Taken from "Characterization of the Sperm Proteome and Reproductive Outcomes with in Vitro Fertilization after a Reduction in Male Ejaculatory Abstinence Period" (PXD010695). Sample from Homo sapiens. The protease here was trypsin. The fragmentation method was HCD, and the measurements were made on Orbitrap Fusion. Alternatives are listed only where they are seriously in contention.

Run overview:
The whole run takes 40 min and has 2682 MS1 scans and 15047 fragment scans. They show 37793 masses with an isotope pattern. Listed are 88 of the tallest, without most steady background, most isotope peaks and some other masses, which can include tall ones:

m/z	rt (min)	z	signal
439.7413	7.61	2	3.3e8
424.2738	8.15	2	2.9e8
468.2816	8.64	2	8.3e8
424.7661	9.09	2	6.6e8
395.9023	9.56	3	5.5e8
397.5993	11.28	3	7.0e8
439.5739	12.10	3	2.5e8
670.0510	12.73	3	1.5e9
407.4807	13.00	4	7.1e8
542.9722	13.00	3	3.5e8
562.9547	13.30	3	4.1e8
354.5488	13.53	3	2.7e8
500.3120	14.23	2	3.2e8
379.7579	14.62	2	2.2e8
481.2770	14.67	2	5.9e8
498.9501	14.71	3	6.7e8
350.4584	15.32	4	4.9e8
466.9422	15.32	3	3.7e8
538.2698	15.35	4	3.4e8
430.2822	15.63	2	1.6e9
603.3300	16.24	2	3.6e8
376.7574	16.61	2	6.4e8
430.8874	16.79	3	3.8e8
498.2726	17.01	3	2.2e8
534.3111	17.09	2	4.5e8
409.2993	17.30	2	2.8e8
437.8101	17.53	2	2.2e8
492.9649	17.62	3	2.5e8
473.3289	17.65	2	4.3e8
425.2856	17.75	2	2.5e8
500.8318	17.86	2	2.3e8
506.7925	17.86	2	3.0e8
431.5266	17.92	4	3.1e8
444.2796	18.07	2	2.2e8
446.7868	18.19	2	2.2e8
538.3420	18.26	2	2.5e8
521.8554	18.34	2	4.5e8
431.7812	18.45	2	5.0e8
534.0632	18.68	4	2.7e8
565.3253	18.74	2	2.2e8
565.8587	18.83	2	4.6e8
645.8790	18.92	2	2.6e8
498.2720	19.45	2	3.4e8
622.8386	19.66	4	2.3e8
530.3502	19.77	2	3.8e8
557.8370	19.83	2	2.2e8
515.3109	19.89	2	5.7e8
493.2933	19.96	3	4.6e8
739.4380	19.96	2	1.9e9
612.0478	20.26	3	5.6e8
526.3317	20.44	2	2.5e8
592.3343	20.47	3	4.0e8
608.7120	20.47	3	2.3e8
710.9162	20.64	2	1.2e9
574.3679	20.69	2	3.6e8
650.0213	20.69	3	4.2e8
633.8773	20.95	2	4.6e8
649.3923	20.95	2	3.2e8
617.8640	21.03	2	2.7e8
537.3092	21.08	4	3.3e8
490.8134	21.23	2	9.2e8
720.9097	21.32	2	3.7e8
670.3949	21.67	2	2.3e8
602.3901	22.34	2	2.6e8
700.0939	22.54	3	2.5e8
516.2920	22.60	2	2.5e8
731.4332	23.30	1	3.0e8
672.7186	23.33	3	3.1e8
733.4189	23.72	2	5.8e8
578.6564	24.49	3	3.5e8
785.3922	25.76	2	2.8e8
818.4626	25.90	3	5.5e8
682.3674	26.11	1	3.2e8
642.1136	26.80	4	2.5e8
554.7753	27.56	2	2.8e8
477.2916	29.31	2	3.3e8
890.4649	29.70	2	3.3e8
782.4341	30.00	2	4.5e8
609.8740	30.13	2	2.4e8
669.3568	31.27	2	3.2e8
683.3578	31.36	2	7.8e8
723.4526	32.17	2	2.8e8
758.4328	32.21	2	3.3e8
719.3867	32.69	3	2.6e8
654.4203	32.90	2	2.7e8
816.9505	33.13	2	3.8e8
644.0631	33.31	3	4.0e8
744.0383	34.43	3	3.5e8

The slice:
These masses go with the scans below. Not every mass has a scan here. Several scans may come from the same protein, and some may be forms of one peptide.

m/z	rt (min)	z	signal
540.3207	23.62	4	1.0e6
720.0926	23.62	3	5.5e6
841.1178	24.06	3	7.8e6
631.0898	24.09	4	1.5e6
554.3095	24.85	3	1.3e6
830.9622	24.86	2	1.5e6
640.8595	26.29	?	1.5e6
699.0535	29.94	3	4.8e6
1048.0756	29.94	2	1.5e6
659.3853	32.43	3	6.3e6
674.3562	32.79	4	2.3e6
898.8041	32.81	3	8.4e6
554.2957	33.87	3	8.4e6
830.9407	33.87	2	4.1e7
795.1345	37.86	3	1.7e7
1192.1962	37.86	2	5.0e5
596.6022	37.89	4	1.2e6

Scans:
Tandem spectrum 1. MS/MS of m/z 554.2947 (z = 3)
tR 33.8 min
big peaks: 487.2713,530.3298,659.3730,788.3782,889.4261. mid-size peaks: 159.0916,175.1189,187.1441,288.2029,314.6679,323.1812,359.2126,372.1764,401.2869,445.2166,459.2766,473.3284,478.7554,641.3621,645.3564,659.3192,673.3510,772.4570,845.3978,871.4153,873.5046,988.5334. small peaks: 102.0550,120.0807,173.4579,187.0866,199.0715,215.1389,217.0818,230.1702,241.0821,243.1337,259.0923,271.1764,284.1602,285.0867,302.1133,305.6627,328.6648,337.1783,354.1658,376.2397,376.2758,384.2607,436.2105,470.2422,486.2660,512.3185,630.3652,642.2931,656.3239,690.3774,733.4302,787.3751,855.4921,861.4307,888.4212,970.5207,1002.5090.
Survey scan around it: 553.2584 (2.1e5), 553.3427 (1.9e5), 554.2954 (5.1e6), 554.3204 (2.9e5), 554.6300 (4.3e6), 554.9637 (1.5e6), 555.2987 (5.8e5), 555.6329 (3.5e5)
Assigned peaks: [(175.1189, "y1 +R"), (288.2029, "y2 +I"), (401.2869, "y3 +L"), (530.3298, "y4 +E"), (659.3730, "y5 +E"), (772.4570, "y6 +I"), (873.5046, "y7 +T"), (988.5334, "y8 +D"), (359.2126, "b1 +(tmt)-E"), (487.2713, "b2 +Q"), (673.3510, "b3 +W"), (788.3782, "b4 +D"), (889.4261, "b5 +T"), (1002.5090, "b6 +I"), (271.1764, "y2-17"), (384.2607, "y3-17"), (512.3185, "y4-18"), (641.3621, "y5-18"), (855.4921, "y7-18"), (970.5207, "y8-18"), (470.2422, "b2-17"), (656.3239, "b3-17"), (871.4153, "b5-18"), (459.2766, "a2"), (645.3564, "a3"), (861.4307, "a5"), (187.1441, "int. TI-28"), (199.0715, "int. DT-18"), (215.1389, "int. TI"), (217.0818, "int. DT"), (241.0821, "int. EE-18"), (243.1337, "int. IE"), (259.0923, "int. EE"), (302.1133, "int. WD"), (354.1658, "int. IEE-18"), (372.1764, "int. IEE"), (102.0550, "immonium E"), (159.0916, "immonium W"), (230.1702, "cleaved tag")]
What it could be: {"(tmt)-EQWDTIEELIR": 0.99}
Source protein: 2,4-dienoyl-CoA reductase [(3E)-enoyl-CoA-producing], mitochondrial (DECR1, Q16698)

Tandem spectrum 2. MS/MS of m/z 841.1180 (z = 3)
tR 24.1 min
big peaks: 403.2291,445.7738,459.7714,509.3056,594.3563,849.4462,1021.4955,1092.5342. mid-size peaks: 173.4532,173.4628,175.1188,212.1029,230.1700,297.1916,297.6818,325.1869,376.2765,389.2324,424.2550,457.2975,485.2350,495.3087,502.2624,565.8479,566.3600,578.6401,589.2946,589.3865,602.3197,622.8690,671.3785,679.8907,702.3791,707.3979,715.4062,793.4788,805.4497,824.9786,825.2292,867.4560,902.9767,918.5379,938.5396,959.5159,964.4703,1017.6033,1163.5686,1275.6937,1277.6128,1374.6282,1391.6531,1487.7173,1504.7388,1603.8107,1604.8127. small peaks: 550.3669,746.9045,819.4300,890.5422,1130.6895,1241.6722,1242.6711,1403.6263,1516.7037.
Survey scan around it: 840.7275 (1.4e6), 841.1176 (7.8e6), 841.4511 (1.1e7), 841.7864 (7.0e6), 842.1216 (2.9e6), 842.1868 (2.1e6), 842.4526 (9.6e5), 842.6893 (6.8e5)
Assigned peaks: [(175.1188, "y1 +R"), (502.2624, "y4 +PTE"), (589.2946, "y5 +S"), (702.3791, "y6 +I"), (849.4462, "y7 +F"), (964.4703, "y8 +N(deam)"), (1021.4955, "y9 +G"), (1092.5342, "y10 +A"), (1163.5686, "y11 +A"), (1277.6128, "y12 +N"), (1391.6531, "y13 +N"), (1504.7388, "y14 +I"), (1603.8107, "y15 +V"), (457.2975, "b3 +(tmt)-VAG"), (594.3563, "b4 +H"), (297.6818, "b4(2+)"), (805.4497, "b6 +PN"), (403.2291, "b6(2+)"), (918.5379, "b7 +I"), (459.7714, "b7(2+)"), (1017.6033, "b8 +V"), (509.3056, "b8(2+)"), (1130.6895, "b9 +I"), (565.8479, "b9(2+)"), (622.8690, "b10(2+) +N"), (679.8907, "b11(2+) +N"), (715.4062, "b12(2+) +A"), (485.2350, "y4-17"), (1374.6282, "y13-17"), (1487.7173, "y14-17"), (671.3785, "b11-17(2+)"), (566.3600, "a4"), (890.5422, "a7"), (212.1029, "int. PN"), (325.1869, "int. PNI"), (424.2550, "int. PNIV"), (230.1700, "cleaved tag"), (1604.8127, "y15 isotope")]
What it could be: {"(tmt)-VAGHPNIVINNAAGN(deam)FISPTER": 0.99}
Source protein: 2,4-dienoyl-CoA reductase [(3E)-enoyl-CoA-producing], mitochondrial (DECR1, Q16698)

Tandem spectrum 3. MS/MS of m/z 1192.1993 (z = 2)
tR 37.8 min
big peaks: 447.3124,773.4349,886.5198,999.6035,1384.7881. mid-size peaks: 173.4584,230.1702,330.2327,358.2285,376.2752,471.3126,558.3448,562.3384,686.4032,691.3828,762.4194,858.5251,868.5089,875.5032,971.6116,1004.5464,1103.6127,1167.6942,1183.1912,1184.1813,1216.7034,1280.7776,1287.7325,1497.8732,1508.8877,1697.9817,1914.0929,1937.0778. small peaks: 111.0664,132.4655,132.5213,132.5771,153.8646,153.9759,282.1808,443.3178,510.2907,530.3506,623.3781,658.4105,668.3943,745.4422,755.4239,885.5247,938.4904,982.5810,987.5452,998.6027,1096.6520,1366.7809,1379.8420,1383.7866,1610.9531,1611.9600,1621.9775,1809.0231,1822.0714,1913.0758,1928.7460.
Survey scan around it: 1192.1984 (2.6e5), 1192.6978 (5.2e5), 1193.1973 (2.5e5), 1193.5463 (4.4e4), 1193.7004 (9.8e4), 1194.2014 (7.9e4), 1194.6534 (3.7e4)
Assigned peaks: [(376.2752, "y1 +K(tmt)"), (447.3124, "y2 +A"), (562.3384, "y3 +D"), (691.3828, "y4 +E"), (762.4194, "y5 +A"), (875.5032, "y6 +L"), (1004.5464, "y7 +E"), (1103.6127, "y8 +V"), (1216.7034, "y9 +I"), (1287.7325, "y10 +A"), (1384.7881, "y11 +P"), (1497.8732, "y12 +L"), (1610.9531, "y13 +L"), (1697.9817, "y14 +S"), (1913.0758, "y16 +SQ"), (358.2285, "b1 +(tmt)-Q"), (471.3126, "b2 +L"), (558.3448, "b3 +S"), (686.4032, "b4 +Q"), (773.4349, "b5 +S"), (886.5198, "b6 +L"), (999.6035, "b7 +L"), (1096.6520, "b8 +P"), (1167.6942, "b9 +A"), (1280.7776, "b10 +I"), (1379.8420, "b11 +V"), (1508.8877, "b12 +E"), (1621.9775, "b13 +L"), (1937.0778, "b16 +AED"), (1366.7809, "y11-18"), (1809.0231, "y15-17"), (668.3943, "b4-18"), (755.4239, "b5-18"), (868.5089, "b6-18"), (982.5810, "b7-17"), (330.2327, "a1"), (443.3178, "a2"), (530.3506, "a3"), (658.4105, "a4"), (745.4422, "a5"), (858.5251, "a6"), (971.6116, "a7"), (1183.1912, "precursor-18(2+)"), (282.1808, "int. LPA"), (510.2907, "int. PAIVE"), (623.3781, "int. PAIVEL"), (230.1702, "cleaved tag"), (1611.9600, "y13 isotope"), (1914.0929, "y16 isotope")]
What it could be: {"(tmt)-QLSQSLLPAIVELAEDAK(tmt)": 0.99}
Source protein: Serine/threonine-protein phosphatase 2A 65 kDa regulatory subunit A alpha isoform (PPP2R1A, P30153) (or a close relative)

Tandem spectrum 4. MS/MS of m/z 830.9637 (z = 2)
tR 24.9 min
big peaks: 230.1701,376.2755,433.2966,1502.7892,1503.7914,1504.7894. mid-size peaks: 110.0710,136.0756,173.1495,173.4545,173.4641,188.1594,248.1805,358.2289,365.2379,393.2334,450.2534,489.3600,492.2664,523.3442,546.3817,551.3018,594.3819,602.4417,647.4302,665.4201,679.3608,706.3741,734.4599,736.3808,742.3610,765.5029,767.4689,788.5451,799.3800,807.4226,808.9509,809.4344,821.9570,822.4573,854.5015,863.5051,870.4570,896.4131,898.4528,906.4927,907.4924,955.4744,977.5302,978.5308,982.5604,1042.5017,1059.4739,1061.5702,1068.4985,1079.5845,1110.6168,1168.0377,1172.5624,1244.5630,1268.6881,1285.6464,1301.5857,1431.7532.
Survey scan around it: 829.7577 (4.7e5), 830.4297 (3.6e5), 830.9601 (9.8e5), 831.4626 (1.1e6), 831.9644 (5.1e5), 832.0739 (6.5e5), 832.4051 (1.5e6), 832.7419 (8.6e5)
Assigned peaks: [(376.2755, "y1 +K(tmt)"), (489.3600, "y2 +L"), (602.4417, "y3 +L"), (765.5029, "y4 +Y"), (982.5604, "y6 +GC(cam)"), (1110.6168, "y7 +Q"), (1268.6881, "y9 +GT"), (393.2334, "b1 +(tmt)-Y"), (450.2534, "b2 +G"), (551.3018, "b3 +T"), (679.3608, "b4 +Q"), (736.3808, "b5 +G"), (896.4131, "b6 +C(cam)"), (1059.4739, "b7 +Y"), (1172.5624, "b8 +L"), (1285.6464, "b9 +L"), (365.2379, "a1"), (821.9570, "precursor-18(2+)"), (136.0756, "immonium Y"), (230.1701, "cleaved tag"), (822.4573, "precursor-18(2+) isotope")]
What it could be: {"(tmt)-YGTQGC(cam)YLLK(tmt)": 0.99}
Source protein: Trafficking protein particle complex subunit 8 (TRAPPC8, Q9Y2L5)

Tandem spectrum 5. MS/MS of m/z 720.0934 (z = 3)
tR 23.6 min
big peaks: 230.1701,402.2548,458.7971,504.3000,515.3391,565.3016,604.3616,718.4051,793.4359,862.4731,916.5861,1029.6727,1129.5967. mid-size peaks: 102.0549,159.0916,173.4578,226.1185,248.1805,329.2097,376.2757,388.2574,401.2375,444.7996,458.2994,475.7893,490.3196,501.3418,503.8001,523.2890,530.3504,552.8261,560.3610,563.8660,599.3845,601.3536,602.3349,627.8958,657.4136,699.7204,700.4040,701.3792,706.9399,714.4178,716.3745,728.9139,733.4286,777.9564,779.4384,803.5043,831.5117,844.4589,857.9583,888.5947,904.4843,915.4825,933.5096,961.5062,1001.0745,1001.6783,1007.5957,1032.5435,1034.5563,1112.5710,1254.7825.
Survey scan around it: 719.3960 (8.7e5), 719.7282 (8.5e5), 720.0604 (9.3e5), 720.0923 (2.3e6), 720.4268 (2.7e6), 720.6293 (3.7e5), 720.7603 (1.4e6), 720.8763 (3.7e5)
Assigned peaks: [(376.2757, "y1 +K(tmt)"), (490.3196, "y2 +N"), (604.3616, "y3 +N"), (718.4051, "y4 +N"), (904.4843, "y5 +W"), (961.5062, "y6 +G"), (1032.5435, "y7 +A"), (1129.5967, "y8 +P"), (565.3016, "y8(2+)"), (803.5043, "b3 +(tmt)-K(tmt)SE"), (402.2548, "b3(2+)"), (916.5861, "b4 +L"), (458.7971, "b4(2+)"), (1029.6727, "b5 +L"), (515.3391, "b5(2+)"), (563.8660, "b6(2+) +P"), (599.3845, "b7(2+) +A"), (1254.7825, "b8 +G"), (627.8958, "b8(2+)"), (777.9564, "b10(2+) +WN"), (701.3792, "y4-17"), (1112.5710, "y8-17"), (888.5947, "a4"), (1001.6783, "a5"), (714.4178, "precursor-17(3+)"), (226.1185, "int. PAG"), (102.0549, "immonium E"), (159.0916, "immonium W"), (230.1701, "cleaved tag")]
What it could be: {"(tmt)-K(tmt)SELLPAGWNNNK(tmt)": 0.99}
Source protein: Proteasome inhibitor PI31 subunit (PSMF1, Q92530)

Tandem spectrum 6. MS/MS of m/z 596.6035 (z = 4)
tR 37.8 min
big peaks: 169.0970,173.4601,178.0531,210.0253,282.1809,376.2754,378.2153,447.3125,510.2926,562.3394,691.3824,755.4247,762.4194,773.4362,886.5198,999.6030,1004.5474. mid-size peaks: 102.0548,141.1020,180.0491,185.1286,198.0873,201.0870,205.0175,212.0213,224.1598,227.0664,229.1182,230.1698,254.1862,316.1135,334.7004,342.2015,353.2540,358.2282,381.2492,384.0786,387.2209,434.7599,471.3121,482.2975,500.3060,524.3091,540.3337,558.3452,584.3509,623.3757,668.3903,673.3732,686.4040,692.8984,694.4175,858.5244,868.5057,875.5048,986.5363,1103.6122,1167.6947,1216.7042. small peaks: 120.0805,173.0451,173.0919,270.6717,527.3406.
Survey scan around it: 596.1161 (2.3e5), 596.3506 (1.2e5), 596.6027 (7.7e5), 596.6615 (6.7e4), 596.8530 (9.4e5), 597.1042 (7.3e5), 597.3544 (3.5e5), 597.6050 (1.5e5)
The same neutral mass as scan 3, at another charge and at about the same time. Shared peaks include scan 3's y2, y3, y4, y5, y6, y7, y8 and y9.
Assigned peaks: [(376.2754, "y1 +K(tmt)"), (447.3125, "y2 +A"), (224.1598, "y2(2+)"), (562.3394, "y3 +D"), (691.3824, "y4 +E"), (762.4194, "y5 +A"), (875.5048, "y6 +L"), (1004.5474, "y7 +E"), (1103.6122, "y8 +V"), (1216.7042, "y9 +I"), (692.8984, "y11(2+) +PA"), (358.2282, "b1 +(tmt)-Q"), (471.3121, "b2 +L"), (558.3452, "b3 +S"), (686.4040, "b4 +Q"), (773.4362, "b5 +S"), (886.5198, "b6 +L"), (999.6030, "b7 +L"), (1167.6947, "b9 +PA"), (673.3732, "y4-18"), (986.5363, "y7-18"), (540.3337, "b3-18"), (668.3903, "b4-18"), (755.4247, "b5-18"), (868.5057, "b6-18"), (858.5244, "a6"), (141.1020, "int. PA-28"), (169.0970, "int. PA"), (173.0919, "int. AE-28"), (185.1286, "int. AI"), (201.0870, "int. AE"), (229.1182, "int. VE"), (282.1809, "int. LPA"), (316.1135, "int. AED"), (342.2015, "int. IVE"), (381.2492, "int. PAIV"), (510.2926, "int. PAIVE"), (623.3757, "int. PAIVEL"), (102.0548, "immonium E"), (230.1698, "cleaved tag")]
What it could be: {"(tmt)-QLSQSLLPAIVELAEDAK(tmt)": 0.99}
Source protein: Serine/threonine-protein phosphatase 2A 65 kDa regulatory subunit A alpha isoform (PPP2R1A, P30153) (or a close relative)

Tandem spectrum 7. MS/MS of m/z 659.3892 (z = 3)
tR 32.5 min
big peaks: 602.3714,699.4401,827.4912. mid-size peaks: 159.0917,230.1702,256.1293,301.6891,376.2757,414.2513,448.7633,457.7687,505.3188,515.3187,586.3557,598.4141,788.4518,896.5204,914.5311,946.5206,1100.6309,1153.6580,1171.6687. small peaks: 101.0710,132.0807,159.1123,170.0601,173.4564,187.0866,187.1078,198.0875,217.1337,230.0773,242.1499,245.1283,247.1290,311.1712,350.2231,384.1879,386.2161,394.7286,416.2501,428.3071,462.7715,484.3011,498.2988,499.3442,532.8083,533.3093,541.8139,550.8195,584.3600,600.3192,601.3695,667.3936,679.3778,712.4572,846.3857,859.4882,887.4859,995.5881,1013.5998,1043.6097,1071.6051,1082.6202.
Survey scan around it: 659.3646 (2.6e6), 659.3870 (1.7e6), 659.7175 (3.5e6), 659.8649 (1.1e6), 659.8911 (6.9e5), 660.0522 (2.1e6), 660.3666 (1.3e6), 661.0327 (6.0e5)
Assigned peaks: -
What it could be: none found

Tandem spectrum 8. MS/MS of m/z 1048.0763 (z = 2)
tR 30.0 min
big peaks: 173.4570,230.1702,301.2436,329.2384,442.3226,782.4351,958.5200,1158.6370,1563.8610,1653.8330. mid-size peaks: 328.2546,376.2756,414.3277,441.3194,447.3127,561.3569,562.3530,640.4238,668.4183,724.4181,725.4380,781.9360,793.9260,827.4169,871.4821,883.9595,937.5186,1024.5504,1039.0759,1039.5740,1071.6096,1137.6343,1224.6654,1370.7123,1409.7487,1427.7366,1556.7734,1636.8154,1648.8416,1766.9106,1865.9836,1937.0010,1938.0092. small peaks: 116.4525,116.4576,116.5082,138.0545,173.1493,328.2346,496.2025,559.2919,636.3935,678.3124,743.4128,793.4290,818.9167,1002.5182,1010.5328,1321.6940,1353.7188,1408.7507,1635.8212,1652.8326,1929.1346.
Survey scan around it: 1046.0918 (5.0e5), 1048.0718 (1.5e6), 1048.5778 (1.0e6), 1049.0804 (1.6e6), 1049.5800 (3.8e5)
Assigned peaks: [(376.2756, "y1 +K(tmt)"), (447.3127, "y2 +A"), (561.3569, "y3 +N"), (724.4181, "y4 +Y"), (871.4821, "y5 +F"), (958.5200, "y6 +S"), (1071.6096, "y7 +I"), (1158.6370, "y8 +S"), (1370.7123, "y10 +PD"), (1427.7366, "y11 +G"), (1556.7734, "y12 +E"), (1653.8330, "y13 +P"), (827.4169, "y13(2+)"), (1766.9106, "y14 +L"), (883.9595, "y14(2+)"), (329.2384, "b1 +(tmt)-V"), (442.3226, "b2 +L"), (668.4183, "b4 +PE"), (725.4380, "b5 +G"), (937.5186, "b7 +PD"), (1024.5504, "b8 +S"), (1137.6343, "b9 +I"), (1224.6654, "b10 +S"), (1648.8416, "b13 +FYN"), (1635.8212, "y13-18"), (1636.8154, "y13-17"), (1353.7188, "b11-18"), (301.2436, "a1"), (414.3277, "a2"), (640.4238, "a4"), (1039.0759, "precursor-18(2+)"), (496.2025, "int. PEGPD"), (230.1702, "cleaved tag")]
What it could be: {"(tmt)-VLPEGPDSISFYNAK(tmt)": 0.99}
Source protein: Kinesin-like protein KIF9 (KIF9, Q9HAQ2)

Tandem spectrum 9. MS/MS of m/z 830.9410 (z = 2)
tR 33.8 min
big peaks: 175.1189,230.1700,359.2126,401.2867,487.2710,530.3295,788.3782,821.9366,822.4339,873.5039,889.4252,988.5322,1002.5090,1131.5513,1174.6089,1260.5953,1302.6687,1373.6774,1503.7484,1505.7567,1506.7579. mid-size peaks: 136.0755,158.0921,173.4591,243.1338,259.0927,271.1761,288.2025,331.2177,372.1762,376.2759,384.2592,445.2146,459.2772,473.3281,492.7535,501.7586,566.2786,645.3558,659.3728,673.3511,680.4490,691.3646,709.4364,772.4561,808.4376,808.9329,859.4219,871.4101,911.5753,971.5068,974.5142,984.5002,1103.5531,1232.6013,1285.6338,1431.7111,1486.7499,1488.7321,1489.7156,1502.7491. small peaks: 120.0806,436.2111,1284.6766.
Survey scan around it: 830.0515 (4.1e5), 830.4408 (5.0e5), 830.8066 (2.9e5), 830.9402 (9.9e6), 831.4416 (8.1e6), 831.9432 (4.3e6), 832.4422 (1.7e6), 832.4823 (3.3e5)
Same neutral mass as scan 1, in a different charge state and at about the same time. Recurring here: scan 1's y1, y2, y3, y4, y5, y6, y7 and y8.
Assigned peaks: [(175.1189, "y1 +R"), (288.2025, "y2 +I"), (401.2867, "y3 +L"), (530.3295, "y4 +E"), (659.3728, "y5 +E"), (772.4561, "y6 +I"), (873.5039, "y7 +T"), (988.5322, "y8 +D"), (1174.6089, "y9 +W"), (1302.6687, "y10 +Q"), (359.2126, "b1 +(tmt)-E"), (487.2710, "b2 +Q"), (673.3511, "b3 +W"), (788.3782, "b4 +D"), (889.4252, "b5 +T"), (1002.5090, "b6 +I"), (1131.5513, "b7 +E"), (1260.5953, "b8 +E"), (1373.6774, "b9 +L"), (1486.7499, "b10 +I"), (158.0921, "y1-17"), (271.1761, "y2-17"), (384.2592, "y3-17"), (971.5068, "y8-17"), (1285.6338, "y10-17"), (871.4101, "b5-18"), (984.5002, "b6-18"), (331.2177, "a1"), (459.2772, "a2"), (645.3558, "a3"), (974.5142, "a6"), (1103.5531, "a7"), (1232.6013, "a8"), (821.9366, "precursor-18(2+)"), (822.4339, "precursor-17(2+)"), (243.1338, "int. IE"), (259.0927, "int. EE"), (372.1762, "int. IEE"), (230.1700, "cleaved tag")]
What it could be: {"(tmt)-EQWDTIEELIR": 0.99}
Source protein: 2,4-dienoyl-CoA reductase [(3E)-enoyl-CoA-producing], mitochondrial (DECR1, Q16698)

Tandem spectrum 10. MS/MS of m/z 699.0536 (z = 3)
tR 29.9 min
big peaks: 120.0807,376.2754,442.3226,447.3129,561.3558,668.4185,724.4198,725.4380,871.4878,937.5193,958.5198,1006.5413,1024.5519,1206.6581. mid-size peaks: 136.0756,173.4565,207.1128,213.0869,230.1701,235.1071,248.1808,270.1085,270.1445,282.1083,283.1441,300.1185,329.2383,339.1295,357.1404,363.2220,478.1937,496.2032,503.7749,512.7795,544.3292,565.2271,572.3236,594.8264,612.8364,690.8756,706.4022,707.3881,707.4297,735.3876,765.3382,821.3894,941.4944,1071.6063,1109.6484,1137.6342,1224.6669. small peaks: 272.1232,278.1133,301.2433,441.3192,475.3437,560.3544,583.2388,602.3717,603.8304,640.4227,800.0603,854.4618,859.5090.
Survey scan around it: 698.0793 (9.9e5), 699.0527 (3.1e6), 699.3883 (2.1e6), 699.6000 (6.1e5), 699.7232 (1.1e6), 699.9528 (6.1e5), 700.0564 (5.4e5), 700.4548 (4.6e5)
The same neutral mass as scan 8, at another charge and at about the same time. Shared peaks include that scan's b10, y1, y2, y3, y4, y5, y6 and y7.
Assigned peaks: [(376.2754, "y1 +K(tmt)"), (447.3129, "y2 +A"), (561.3558, "y3 +N"), (724.4198, "y4 +Y"), (871.4878, "y5 +F"), (958.5198, "y6 +S"), (1071.6063, "y7 +I"), (329.2383, "b1 +(tmt)-V"), (442.3226, "b2 +L"), (668.4185, "b4 +PE"), (725.4380, "b5 +G"), (937.5193, "b7 +PD"), (1024.5519, "b8 +S"), (1137.6342, "b9 +I"), (1224.6669, "b10 +S"), (544.3292, "y3-17"), (707.3881, "y4-17"), (854.4618, "y5-17"), (941.4944, "y6-17"), (707.4297, "b5-18"), (1006.5413, "b8-18"), (1206.6581, "b10-18"), (301.2433, "a1"), (640.4227, "a4"), (207.1128, "int. SF-28"), (213.0869, "int. PD"), (235.1071, "int. SF"), (270.1085, "int. GPD"), (278.1133, "int. YN"), (282.1083, "int. PDS-18"), (300.1185, "int. PDS"), (357.1404, "int. GPDS"), (496.2032, "int. PEGPD"), (583.2388, "int. PEGPDS"), (120.0807, "immonium F"), (136.0756, "immonium Y"), (230.1701, "cleaved tag")]
What it could be: {"(tmt)-VLPEGPDSISFYNAK(tmt)": 0.99}
Source protein: Kinesin-like protein KIF9 (KIF9, Q9HAQ2)

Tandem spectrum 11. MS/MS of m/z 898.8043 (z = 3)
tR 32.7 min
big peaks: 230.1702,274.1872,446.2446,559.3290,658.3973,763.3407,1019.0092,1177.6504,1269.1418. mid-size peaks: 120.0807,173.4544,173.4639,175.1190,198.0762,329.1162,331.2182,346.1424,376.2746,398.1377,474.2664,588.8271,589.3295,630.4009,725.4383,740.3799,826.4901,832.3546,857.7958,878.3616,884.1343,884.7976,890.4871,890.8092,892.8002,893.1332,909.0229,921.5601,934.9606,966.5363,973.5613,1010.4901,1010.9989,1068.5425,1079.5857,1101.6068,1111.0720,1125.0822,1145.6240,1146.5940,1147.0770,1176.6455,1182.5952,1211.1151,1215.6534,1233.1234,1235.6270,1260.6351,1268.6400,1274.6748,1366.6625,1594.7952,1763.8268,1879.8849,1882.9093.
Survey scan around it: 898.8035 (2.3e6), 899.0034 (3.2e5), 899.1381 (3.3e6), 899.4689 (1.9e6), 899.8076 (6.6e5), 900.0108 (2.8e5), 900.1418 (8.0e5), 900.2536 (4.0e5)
Assigned peaks: [(175.1190, "y1 +R"), (274.1872, "y2 +V"), (474.2664, "y4 +AE"), (763.3407, "y6 +C(cam)E"), (878.3616, "y7 +D"), (1235.6270, "y8 +K(tmt)"), (1366.6625, "y9 +M"), (740.3799, "y10(2+) +L"), (934.9606, "y13(2+) +FQN"), (1019.0092, "y15(2+) +PA"), (1068.5425, "y16(2+) +V"), (1125.0822, "y17(2+) +L"), (1182.5952, "y18(2+) +D"), (331.2182, "b1 +(tmt)-T"), (446.2446, "b2 +D"), (559.3290, "b3 +L"), (658.3973, "b4 +V"), (826.4901, "b6 +PA"), (973.5613, "b7 +F"), (1101.6068, "b8 +Q"), (1215.6534, "b9 +N"), (909.0229, "b12(2+) +LMK(tmt)"), (966.5363, "b13(2+) +D"), (1111.0720, "b15(2+) +C(cam)E"), (1146.5940, "b16(2+) +A"), (1211.1151, "b17(2+) +E"), (1260.6351, "b18(2+) +V"), (1010.4901, "y15-17(2+)"), (630.4009, "a4"), (892.8002, "precursor-18(3+)"), (893.1332, "precursor-17(3+)"), (120.0807, "immonium F"), (230.1702, "cleaved tag"), (1010.9989, "y15-17(2+) isotope")]
What it could be: {"(tmt)-TDLVPAFQNLMK(tmt)DC(cam)EAEVR": 0.99}
Source protein: Serine/threonine-protein phosphatase 2A 65 kDa regulatory subunit A alpha isoform (PPP2R1A, P30153)

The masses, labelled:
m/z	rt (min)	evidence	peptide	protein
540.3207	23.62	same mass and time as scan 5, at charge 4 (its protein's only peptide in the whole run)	(tmt)-K(tmt)SELLPAGWNNNK(tmt)	PSMF1 (rests on one peptide)
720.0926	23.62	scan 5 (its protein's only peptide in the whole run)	(tmt)-K(tmt)SELLPAGWNNNK(tmt)	PSMF1 (rests on one peptide)
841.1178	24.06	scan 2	(tmt)-VAGHPNIVINNAAGN(deam)FISPTER	DECR1
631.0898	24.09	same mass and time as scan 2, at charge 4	(tmt)-VAGHPNIVINNAAGN(deam)FISPTER	DECR1
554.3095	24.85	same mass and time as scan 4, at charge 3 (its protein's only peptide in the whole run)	(tmt)-YGTQGC(cam)YLLK(tmt)	TRAPPC8 (rests on one peptide)
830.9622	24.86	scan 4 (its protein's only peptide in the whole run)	(tmt)-YGTQGC(cam)YLLK(tmt)	TRAPPC8 (rests on one peptide)
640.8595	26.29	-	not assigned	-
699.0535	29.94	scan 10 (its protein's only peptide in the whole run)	(tmt)-VLPEGPDSISFYNAK(tmt)	KIF9 (rests on one peptide)
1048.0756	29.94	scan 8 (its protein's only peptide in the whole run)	(tmt)-VLPEGPDSISFYNAK(tmt)	KIF9 (rests on one peptide)
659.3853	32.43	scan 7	not assigned	-
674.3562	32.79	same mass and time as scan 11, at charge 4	(tmt)-TDLVPAFQNLMK(tmt)DC(cam)EAEVR	PPP2R1A
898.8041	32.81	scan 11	(tmt)-TDLVPAFQNLMK(tmt)DC(cam)EAEVR	PPP2R1A
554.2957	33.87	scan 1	(tmt)-EQWDTIEELIR	DECR1
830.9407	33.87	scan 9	(tmt)-EQWDTIEELIR	DECR1
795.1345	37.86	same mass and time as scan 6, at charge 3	(tmt)-QLSQSLLPAIVELAEDAK(tmt)	PPP2R1A (or a close relative)
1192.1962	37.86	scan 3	(tmt)-QLSQSLLPAIVELAEDAK(tmt)	PPP2R1A (or a close relative)
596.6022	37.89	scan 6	(tmt)-QLSQSLLPAIVELAEDAK(tmt)	PPP2R1A (or a close relative)

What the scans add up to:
- Scans 1, 2 and 9: 2 peptides of 2,4-dienoyl-CoA reductase [(3E)-enoyl-CoA-producing], mitochondrial (DECR1, Q16698). These scans cover residues 134-155 and 320-330 of its 335 residues.
- Scans 3, 6 and 11: 2 peptides of Serine/threonine-protein phosphatase 2A 65 kDa regulatory subunit A alpha isoform (PPP2R1A, P30153). These scans cover residues 281-299 and 399-416 of its 589 residues. 1 of the peptides could also come from a close relative.